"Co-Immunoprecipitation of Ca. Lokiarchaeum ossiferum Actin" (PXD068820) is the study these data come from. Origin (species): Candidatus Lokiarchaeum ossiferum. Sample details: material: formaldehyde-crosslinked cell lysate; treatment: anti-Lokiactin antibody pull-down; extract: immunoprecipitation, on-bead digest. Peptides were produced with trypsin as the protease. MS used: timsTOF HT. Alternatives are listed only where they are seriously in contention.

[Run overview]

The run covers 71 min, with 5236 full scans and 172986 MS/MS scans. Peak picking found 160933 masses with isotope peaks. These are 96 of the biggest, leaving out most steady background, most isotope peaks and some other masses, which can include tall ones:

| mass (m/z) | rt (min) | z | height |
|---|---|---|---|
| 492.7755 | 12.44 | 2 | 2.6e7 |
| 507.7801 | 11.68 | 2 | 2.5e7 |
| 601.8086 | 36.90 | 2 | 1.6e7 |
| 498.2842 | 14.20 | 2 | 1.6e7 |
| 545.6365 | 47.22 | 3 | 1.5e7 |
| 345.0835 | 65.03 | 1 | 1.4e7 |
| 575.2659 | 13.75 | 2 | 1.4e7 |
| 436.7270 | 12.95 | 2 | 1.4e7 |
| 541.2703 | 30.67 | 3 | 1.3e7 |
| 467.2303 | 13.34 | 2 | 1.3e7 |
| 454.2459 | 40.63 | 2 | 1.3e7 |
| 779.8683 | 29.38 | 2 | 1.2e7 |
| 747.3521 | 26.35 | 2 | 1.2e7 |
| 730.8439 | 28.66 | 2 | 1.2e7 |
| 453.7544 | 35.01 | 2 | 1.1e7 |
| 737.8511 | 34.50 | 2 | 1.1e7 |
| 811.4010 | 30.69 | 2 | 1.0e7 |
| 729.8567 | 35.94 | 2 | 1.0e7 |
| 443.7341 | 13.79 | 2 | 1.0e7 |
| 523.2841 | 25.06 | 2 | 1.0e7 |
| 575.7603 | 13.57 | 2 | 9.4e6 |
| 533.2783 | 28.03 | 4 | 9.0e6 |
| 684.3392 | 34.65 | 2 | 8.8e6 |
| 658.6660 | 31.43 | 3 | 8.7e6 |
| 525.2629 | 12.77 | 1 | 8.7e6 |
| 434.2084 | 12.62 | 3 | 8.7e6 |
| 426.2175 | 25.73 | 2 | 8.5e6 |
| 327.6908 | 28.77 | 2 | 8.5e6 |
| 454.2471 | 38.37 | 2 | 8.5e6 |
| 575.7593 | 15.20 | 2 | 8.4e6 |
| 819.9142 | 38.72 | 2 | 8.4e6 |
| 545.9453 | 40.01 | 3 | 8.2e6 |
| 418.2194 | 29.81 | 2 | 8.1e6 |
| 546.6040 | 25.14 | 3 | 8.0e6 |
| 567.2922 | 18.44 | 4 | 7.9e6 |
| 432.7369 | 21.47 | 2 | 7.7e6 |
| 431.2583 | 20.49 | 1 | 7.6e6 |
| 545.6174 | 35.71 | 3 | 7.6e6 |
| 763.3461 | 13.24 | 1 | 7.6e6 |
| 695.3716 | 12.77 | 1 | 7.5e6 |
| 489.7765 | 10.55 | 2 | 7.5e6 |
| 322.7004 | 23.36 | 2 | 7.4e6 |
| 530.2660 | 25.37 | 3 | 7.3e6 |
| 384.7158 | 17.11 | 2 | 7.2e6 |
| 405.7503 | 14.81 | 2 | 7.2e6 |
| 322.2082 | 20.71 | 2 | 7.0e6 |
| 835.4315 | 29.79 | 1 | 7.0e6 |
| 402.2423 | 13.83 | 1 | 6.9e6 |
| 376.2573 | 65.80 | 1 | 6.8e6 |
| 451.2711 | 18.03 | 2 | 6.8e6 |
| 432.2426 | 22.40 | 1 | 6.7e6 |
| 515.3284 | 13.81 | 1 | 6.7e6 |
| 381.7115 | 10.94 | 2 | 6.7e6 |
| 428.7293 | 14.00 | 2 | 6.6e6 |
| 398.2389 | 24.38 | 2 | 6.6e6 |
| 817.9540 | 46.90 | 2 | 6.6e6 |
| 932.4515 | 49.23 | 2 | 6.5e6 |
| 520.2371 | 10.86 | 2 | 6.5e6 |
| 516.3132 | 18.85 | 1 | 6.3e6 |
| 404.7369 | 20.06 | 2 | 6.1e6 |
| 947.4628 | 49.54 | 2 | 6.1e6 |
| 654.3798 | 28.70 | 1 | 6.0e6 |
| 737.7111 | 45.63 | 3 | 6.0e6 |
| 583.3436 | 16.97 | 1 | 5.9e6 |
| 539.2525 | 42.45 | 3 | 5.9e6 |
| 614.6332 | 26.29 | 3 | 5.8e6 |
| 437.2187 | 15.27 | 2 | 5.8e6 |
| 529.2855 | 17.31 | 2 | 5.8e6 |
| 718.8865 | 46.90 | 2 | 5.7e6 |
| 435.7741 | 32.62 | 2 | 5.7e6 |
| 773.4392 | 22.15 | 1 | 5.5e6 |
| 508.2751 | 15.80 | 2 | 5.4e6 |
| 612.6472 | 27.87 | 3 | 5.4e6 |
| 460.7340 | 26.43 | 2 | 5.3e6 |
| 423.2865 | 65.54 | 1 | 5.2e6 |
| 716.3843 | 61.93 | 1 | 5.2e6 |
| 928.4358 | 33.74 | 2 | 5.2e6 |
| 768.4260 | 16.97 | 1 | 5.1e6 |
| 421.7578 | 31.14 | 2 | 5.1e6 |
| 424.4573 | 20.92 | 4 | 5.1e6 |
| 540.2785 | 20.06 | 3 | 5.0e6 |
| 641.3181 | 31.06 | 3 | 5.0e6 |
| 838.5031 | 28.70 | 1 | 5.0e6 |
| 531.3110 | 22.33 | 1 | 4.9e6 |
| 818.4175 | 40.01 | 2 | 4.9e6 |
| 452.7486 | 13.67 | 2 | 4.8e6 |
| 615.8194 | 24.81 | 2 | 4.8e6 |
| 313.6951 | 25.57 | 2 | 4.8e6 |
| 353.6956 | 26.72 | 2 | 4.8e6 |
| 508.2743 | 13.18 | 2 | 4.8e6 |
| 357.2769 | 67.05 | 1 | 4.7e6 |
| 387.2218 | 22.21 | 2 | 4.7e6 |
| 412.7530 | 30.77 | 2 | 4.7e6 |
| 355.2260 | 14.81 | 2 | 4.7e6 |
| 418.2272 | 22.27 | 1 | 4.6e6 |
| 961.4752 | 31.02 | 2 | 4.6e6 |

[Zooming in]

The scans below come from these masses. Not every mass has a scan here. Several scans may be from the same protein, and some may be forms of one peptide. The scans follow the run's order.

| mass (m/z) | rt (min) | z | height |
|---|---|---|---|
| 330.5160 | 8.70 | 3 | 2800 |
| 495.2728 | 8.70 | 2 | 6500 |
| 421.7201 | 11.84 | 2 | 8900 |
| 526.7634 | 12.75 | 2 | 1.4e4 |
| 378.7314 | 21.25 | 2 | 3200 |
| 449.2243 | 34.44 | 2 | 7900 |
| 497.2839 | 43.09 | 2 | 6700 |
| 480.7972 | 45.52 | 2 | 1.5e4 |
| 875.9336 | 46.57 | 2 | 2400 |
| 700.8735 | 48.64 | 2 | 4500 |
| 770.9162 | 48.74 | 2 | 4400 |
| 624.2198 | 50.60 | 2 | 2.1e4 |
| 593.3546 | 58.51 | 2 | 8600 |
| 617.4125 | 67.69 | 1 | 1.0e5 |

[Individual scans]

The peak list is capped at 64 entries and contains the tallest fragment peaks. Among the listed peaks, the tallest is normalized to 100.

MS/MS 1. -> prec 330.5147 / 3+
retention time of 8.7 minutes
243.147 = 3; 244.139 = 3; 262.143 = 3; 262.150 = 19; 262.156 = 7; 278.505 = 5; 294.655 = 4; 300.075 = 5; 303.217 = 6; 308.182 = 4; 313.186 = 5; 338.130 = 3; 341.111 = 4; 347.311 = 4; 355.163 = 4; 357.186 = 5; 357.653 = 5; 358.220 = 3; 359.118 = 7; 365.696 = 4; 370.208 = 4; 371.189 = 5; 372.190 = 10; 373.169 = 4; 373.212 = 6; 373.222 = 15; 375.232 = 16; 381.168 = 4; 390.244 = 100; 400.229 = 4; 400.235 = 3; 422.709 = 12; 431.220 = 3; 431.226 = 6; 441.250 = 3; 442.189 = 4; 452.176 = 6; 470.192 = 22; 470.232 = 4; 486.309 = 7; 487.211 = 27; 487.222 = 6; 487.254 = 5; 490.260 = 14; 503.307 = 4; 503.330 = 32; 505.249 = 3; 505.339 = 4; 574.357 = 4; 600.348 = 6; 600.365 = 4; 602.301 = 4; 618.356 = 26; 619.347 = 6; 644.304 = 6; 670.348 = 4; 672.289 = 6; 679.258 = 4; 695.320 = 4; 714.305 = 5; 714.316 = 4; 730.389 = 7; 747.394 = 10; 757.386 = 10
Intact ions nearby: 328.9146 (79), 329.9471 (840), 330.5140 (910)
Best match: KNEDISRK, probability 0.98
Marked peaks:
ion	m/z
y(3)	390.244
y(4)	503.330
b(4)	487.211
y(5)	618.356
b(4)-NH3	470.192
y(3)-NH3	373.222
y(7)-NH3++	422.709
y(6)	747.394
b(3)	372.190
y(4)-NH3	486.309
int. NED	359.118
y(5)-H2O	600.348
y(7)++	431.226
y(2)	303.217
b(3)-NH3	355.163
y(6)-NH3++	365.696
int. NED-H2O	341.111
int. SR	244.139
b(2)	243.147

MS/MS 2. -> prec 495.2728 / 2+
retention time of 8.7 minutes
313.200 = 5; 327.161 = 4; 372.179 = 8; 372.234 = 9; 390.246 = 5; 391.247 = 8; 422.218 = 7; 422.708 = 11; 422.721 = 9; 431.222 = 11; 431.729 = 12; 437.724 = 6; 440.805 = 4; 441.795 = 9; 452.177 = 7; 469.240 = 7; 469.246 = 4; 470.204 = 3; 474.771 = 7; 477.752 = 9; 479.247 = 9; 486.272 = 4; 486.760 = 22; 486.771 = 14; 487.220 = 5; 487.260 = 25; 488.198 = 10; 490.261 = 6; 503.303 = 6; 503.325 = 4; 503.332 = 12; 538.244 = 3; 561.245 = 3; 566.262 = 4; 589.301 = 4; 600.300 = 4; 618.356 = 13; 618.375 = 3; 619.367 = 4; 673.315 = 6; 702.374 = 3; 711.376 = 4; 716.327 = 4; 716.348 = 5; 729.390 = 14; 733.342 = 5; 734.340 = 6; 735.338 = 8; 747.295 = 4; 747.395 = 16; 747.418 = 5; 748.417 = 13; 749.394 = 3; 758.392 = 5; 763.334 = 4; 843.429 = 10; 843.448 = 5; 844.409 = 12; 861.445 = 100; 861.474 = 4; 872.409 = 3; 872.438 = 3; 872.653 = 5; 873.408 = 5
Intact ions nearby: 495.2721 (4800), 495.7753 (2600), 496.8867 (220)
Same neutral mass as scan 1, in a different charge state and at about the same time. The peaks in common include scan 1's b(4), y(3), y(4), y(5), y(6) and y(7)++.
Best match: KNEDISRK, probability 0.99
Marked peaks:
ion	m/z
y(7)	861.445
precursor-NH3++ 13C	487.260
precursor-NH3++	486.760
y(6)	747.395
y(6)-H2O	729.390
y(5)	618.356
y(7)-NH3	844.409
y(4)	503.332
y(7)++	431.222
y(7)-NH3++	422.708
b(7)	843.429
y(3)-H2O	372.234
b(7)++	422.218
b(4)	487.220
y(3)	390.246
precursor-H2O++	486.272
b(5)	600.300

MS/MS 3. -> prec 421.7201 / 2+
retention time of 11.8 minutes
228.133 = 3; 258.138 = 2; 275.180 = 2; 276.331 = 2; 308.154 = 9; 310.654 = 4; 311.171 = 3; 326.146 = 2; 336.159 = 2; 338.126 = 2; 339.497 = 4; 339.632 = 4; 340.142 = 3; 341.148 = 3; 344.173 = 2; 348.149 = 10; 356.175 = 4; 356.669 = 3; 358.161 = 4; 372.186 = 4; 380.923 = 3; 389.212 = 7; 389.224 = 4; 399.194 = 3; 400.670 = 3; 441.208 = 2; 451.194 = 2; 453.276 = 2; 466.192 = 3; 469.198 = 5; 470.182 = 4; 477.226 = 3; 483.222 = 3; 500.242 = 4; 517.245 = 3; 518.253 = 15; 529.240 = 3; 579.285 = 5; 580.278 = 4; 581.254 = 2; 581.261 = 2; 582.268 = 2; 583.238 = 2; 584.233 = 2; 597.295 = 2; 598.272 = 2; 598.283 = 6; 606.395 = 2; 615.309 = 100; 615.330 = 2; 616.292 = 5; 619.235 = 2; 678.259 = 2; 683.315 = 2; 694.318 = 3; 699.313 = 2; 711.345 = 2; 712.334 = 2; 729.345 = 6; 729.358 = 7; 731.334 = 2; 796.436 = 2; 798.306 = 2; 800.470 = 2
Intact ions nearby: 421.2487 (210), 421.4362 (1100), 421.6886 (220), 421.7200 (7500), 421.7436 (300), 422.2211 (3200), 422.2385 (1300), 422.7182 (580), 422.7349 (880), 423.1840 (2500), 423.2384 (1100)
Best match: INPENQK, probability 0.95
Marked peaks:
ion	m/z
y(5)	615.309
y(4)	518.253
y(5)++	308.154
y(6)	729.358
y(3)	389.212
y(5)-NH3	598.283
int. PENQ	469.198
y(6)-H2O++	356.175
y(3)-NH3	372.186
y(4)-H2O	500.242
y(6)-NH3++	356.669
b(2)	228.133
y(6)-H2O	711.345
y(5)-H2O	597.295
y(6)-NH3	712.334

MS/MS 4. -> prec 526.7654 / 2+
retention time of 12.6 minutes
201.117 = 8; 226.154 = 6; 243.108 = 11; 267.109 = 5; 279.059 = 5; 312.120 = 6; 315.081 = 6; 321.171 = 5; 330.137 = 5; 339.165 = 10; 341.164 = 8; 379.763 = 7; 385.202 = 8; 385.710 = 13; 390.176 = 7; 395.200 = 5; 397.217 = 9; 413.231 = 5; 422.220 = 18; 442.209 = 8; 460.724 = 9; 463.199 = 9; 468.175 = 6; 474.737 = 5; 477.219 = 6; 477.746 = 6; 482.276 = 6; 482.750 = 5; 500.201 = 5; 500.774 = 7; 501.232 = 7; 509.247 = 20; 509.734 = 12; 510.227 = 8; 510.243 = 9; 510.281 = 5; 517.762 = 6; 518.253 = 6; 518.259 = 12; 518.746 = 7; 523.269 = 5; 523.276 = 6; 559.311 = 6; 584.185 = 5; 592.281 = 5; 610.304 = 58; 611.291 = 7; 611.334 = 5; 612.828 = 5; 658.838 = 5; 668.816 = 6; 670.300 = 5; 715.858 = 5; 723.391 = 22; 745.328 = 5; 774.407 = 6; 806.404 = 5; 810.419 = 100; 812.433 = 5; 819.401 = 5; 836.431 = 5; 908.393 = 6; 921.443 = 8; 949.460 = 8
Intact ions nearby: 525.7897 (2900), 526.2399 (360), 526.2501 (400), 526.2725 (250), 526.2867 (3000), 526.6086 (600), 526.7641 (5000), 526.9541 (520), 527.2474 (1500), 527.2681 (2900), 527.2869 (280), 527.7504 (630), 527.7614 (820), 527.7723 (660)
Best match: NQSLSTTSSK, probability 0.99
Marked peaks:
ion	m/z
y(8)	810.419
y(6)	610.304
y(7)	723.391
y(4)	422.220
b(2)	243.108
y(9)-NH3	921.443
precursor-H2O++	517.762
precursor-NH3++	518.253
y(5)	523.276
b(3)	330.137
y(3)	321.171

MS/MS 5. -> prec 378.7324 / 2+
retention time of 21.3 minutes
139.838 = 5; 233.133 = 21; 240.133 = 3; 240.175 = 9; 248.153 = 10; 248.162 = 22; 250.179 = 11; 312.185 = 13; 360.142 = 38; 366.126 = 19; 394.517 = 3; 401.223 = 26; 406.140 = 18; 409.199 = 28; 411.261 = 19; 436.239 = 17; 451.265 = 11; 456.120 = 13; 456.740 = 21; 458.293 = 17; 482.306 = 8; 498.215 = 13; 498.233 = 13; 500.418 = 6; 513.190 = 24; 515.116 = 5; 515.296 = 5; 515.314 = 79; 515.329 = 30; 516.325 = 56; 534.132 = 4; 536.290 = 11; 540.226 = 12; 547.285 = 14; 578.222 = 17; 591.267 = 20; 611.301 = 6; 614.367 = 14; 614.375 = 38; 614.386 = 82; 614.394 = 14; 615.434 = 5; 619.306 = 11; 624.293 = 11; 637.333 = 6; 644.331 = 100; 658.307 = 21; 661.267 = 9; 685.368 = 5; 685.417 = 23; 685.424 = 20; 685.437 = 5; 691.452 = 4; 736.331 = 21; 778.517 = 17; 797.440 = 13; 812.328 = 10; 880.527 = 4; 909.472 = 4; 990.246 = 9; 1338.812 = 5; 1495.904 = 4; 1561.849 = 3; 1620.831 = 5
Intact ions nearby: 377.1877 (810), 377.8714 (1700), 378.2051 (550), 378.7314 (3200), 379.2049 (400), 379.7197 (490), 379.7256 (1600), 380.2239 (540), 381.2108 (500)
Best match: AAVGPITK, probability 0.99
Marked peaks:
ion	m/z
y(6)	614.386
y(5)	515.314
y(2)	248.162
y(7)	685.424
y(4)	458.293

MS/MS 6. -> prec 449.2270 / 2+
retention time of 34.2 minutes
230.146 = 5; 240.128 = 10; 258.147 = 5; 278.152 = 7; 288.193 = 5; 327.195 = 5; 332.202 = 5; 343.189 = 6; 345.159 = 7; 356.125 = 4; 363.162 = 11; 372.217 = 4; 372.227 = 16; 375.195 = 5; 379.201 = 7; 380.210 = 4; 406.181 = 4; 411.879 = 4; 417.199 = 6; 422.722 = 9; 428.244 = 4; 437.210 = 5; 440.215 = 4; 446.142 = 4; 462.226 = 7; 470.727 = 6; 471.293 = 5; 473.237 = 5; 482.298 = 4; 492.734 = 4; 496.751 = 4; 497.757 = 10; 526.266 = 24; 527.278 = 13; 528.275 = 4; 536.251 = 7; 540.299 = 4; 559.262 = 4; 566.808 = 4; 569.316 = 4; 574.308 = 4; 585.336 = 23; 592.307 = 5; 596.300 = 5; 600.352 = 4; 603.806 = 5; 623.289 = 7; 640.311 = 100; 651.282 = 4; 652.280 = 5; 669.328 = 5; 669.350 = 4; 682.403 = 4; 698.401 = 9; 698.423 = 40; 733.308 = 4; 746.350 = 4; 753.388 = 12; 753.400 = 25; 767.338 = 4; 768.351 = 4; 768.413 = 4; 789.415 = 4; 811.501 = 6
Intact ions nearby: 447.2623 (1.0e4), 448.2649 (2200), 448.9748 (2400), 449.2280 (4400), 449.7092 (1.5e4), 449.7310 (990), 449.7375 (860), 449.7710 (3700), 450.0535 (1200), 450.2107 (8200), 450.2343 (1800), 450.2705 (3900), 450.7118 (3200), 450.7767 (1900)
Best match: GSINFTMK, probability 0.99
Marked peaks:
ion	m/z
y(5)	640.311
y(6)	753.400
y(4)	526.266
y(2)	278.152
y(5)-NH3	623.289
y(3)	379.201
a(3)	230.146
b(3)	258.147
precursor-H2O++	440.215

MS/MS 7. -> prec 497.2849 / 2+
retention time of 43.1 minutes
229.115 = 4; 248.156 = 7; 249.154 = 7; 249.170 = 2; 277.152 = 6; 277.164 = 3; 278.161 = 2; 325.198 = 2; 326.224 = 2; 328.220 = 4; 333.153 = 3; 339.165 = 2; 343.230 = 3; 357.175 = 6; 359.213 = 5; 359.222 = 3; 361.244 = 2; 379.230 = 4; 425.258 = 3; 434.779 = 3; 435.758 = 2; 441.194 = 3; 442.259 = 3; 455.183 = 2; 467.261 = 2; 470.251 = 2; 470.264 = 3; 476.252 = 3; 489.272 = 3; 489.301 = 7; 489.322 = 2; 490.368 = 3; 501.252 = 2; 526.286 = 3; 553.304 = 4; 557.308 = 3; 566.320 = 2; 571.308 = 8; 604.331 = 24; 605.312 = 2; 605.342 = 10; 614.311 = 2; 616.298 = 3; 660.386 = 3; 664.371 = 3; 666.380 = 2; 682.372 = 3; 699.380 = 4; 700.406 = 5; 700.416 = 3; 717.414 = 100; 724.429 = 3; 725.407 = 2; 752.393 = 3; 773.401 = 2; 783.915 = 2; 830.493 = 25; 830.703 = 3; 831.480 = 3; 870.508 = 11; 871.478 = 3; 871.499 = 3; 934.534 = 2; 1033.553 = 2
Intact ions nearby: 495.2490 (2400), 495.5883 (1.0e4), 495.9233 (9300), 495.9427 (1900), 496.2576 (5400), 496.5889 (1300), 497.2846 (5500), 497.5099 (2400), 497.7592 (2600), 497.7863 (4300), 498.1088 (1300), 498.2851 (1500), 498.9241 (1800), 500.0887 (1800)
Best match: YLLDQLTK, probability 0.99
Marked peaks:
ion	m/z
y(6)	717.414
y(7)	830.493
y(5)	604.331
y(4)	489.301
y(2)	248.156
b(2)	277.152
int. LDQ	357.175
y(6)++	359.213
y(3)-H2O	343.230
b(5)-NH3	616.298
y(3)	361.244

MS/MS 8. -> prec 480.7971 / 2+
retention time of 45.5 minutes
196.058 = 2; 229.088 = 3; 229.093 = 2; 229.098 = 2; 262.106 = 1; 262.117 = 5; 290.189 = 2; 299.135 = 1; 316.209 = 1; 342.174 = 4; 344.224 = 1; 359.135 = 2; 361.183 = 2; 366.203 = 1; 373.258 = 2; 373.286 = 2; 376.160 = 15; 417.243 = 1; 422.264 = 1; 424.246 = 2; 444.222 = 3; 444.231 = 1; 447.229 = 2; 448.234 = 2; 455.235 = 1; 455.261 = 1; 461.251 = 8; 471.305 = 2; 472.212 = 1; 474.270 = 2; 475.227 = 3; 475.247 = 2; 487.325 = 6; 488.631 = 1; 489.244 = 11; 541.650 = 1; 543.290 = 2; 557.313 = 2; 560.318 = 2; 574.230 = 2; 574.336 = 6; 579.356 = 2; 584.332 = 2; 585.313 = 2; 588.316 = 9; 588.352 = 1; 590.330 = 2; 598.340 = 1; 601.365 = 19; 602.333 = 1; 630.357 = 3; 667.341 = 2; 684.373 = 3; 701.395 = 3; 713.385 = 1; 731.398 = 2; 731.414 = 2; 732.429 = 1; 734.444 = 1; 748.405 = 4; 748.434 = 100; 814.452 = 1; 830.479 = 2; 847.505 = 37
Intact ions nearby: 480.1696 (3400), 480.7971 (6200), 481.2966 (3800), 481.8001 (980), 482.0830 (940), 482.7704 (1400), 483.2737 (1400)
Best match: IVFNNILK, probability 0.99
Marked peaks:
ion	m/z
y(6)	748.434
y(7)	847.505
y(5)	601.365
int. FNN	376.160
int. FNNI	489.244
b(5)	588.316
y(4)	487.325
int. FN	262.117
int. NNI	342.174
int. VFNN	475.227
b(6)	701.395
b(6)-NH3	684.373
b(4)	474.270
y(3)	373.286
y(6)-NH3	731.414
int. NN	229.093
a(5)	560.318
y(7)-NH3	830.479
y(5)-NH3	584.332
int. NNIL	455.261
y(6)-NH3++	366.203

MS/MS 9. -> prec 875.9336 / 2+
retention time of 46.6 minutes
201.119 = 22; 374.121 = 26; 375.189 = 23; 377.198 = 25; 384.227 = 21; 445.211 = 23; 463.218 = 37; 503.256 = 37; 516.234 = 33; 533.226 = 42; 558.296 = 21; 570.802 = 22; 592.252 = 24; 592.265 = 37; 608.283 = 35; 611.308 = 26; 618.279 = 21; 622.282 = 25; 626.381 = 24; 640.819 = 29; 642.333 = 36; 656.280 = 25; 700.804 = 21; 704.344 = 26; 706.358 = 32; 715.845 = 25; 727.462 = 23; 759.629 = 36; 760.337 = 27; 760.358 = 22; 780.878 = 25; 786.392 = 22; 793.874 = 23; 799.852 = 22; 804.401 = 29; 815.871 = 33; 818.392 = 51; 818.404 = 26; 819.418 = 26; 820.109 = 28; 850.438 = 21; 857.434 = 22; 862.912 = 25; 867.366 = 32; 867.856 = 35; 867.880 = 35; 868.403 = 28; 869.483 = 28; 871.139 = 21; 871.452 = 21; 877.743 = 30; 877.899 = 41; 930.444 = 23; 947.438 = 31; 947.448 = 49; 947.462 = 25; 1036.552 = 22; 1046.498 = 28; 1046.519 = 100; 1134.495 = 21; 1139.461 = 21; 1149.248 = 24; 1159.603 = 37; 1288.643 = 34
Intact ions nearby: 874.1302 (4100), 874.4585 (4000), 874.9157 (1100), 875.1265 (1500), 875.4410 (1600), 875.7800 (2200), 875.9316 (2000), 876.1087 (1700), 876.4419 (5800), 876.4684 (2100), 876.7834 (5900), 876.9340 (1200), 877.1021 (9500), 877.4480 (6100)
Best match: VESFEIVESIDQNNK, probability 0.99
Marked peaks:
ion	m/z
y(9)	1046.519
y(8)	947.448
b(4)	463.218
b(5)	592.265
y(10)	1159.603
y(4)	503.256
y(11)	1288.643
y(7)	818.404
b(4)-H2O	445.211
y(5)	618.279

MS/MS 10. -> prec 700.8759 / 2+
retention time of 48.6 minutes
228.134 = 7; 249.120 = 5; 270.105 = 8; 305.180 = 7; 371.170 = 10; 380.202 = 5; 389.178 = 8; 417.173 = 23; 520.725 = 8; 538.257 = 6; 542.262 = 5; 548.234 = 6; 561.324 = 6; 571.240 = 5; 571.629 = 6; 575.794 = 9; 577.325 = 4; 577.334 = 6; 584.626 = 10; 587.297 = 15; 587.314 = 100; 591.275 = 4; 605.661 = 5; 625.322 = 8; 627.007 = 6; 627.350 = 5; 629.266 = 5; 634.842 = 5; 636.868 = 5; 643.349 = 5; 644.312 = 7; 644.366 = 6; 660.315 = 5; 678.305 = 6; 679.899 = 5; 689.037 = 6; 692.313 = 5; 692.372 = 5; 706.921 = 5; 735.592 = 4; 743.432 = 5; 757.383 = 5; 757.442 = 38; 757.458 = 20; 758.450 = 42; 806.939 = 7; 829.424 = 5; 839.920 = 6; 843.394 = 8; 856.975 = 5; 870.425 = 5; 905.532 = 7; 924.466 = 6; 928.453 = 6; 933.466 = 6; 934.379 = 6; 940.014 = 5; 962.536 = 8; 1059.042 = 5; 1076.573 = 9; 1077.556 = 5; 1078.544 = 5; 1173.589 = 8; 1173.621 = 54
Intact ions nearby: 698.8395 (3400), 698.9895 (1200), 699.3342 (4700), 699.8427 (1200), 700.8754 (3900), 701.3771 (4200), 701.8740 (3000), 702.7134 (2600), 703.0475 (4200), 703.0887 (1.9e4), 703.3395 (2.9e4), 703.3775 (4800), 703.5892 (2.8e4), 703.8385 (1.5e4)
Best match: NLPDGFPVTEIAK, probability 0.90
Marked peaks:
ion	m/z
y(11)++	587.314
y(11)	1173.621
y(7)	757.442
y(10)	1076.573
b(2)	228.134
b(6)	644.312
y(5)	561.324
precursor-NH3++	692.372
y(12)-H2O++	634.842

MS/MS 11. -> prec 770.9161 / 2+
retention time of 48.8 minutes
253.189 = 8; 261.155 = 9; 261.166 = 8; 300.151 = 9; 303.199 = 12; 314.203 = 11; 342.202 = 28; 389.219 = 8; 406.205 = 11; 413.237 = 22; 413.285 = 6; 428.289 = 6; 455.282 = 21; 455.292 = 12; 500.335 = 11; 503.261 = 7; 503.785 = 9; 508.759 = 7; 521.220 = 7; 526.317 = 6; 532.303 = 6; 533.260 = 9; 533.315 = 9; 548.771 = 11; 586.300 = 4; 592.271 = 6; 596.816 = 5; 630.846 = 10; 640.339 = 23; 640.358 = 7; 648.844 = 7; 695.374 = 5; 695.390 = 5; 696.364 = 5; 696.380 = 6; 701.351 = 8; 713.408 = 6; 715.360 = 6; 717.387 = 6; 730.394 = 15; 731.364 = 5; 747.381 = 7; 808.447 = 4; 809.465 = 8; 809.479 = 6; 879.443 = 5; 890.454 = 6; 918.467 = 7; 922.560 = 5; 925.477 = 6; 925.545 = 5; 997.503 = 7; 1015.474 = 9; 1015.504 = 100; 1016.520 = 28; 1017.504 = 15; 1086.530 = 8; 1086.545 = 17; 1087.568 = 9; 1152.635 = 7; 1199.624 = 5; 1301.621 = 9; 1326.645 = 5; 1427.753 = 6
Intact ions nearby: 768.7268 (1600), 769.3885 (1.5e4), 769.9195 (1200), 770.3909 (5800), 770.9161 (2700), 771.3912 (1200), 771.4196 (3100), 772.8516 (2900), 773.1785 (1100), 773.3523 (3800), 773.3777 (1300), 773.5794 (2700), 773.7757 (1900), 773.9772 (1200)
Best match: FLQNDIIYAASGVK selected as M+2, probability 0.90
Marked peaks:
ion	m/z
y(3)	303.199
b(2)	261.155
b(3)	389.219
b(4)	503.261
y(6)	532.303
y(13)++	696.380
b(6)	731.364
y(7)	695.374
y(8)	808.447

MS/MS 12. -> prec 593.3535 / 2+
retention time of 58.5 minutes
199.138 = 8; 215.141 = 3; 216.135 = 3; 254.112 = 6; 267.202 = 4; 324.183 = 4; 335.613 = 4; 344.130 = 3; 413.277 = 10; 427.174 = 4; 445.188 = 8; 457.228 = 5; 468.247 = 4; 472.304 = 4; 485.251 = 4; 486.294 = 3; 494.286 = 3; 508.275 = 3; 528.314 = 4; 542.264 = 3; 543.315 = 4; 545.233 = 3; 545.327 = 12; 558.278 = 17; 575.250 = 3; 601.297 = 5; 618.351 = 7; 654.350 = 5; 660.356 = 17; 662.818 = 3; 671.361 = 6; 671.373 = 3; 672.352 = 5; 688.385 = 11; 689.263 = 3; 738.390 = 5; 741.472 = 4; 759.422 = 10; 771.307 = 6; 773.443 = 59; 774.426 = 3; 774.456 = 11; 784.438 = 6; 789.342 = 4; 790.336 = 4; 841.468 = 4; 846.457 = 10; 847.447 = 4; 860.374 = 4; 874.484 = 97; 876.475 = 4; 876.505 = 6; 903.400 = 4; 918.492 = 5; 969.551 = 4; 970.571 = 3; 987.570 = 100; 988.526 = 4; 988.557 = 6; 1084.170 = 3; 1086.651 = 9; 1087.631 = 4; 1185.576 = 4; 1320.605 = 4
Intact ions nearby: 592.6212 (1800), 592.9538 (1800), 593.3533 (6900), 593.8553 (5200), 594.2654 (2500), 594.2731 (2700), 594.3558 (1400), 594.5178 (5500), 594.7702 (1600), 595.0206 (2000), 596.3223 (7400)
Best match: VVITLDDILGK, probability 0.99
Marked peaks:
ion	m/z
y(9)	987.570
y(8)	874.484
y(7)	773.443
y(6)	660.356
y(5)	545.327
b(4)	413.277
y(10)	1086.651
int. LDDI	457.228
b(7)-H2O	738.390
y(9)-H2O	969.551
int. IT	215.141
y(9)++	494.286

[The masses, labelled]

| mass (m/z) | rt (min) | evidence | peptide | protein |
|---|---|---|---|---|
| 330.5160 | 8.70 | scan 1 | KNEDISRK | Transcription regulator TrmB N-terminal domain-containing protein (A0ABY6HMF9) |
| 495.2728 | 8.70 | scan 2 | KNEDISRK | Transcription regulator TrmB N-terminal domain-containing protein (A0ABY6HMF9) |
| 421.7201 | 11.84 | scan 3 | INPENQK | Transcription regulator TrmB N-terminal domain-containing protein (A0ABY6HMF9) |
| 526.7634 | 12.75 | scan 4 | NQSLSTTSSK | Transcription regulator TrmB N-terminal domain-containing protein (A0ABY6HMF9) |
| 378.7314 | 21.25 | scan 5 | AAVGPITK | infB |
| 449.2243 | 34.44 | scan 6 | GSINFTMK | Transcription regulator TrmB N-terminal domain-containing protein (A0ABY6HMF9) |
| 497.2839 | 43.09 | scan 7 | YLLDQLTK | Transcription regulator TrmB N-terminal domain-containing protein (A0ABY6HMF9) |
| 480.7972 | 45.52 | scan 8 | IVFNNILK | Transcription regulator TrmB N-terminal domain-containing protein (A0ABY6HMF9) |
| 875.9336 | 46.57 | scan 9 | VESFEIVESIDQNNK | Transcription regulator TrmB N-terminal domain-containing protein (A0ABY6HMF9) |
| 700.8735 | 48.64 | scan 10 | NLPDGFPVTEIAK | Transcription regulator TrmB N-terminal domain-containing protein (A0ABY6HMF9) |
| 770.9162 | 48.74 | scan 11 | FLQNDIIYAASGVK selected as M+2 | infB |
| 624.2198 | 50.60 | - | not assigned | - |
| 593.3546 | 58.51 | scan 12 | VVITLDDILGK | Transcription regulator TrmB N-terminal domain-containing protein (A0ABY6HMF9) |
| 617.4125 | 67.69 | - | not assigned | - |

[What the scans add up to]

- Scans 1, 2, 3, 4, 6, 7, 8, 9, 10 and 12: 9 peptides of Transcription regulator TrmB N-terminal domain-containing protein (NEF87_000855, A0ABY6HMF9). These scans cover residues 59-81, 308-315, 375-385, 406-413, 555-567, 646-655, 771-777 and 816-823 of its 894 residues.
- Scans 5 and 11: 2 peptides of Probable translation initiation factor IF-2 (infB, A0ABY6HNJ0). These scans cover residues 324-337 and 411-418 of its 623 residues.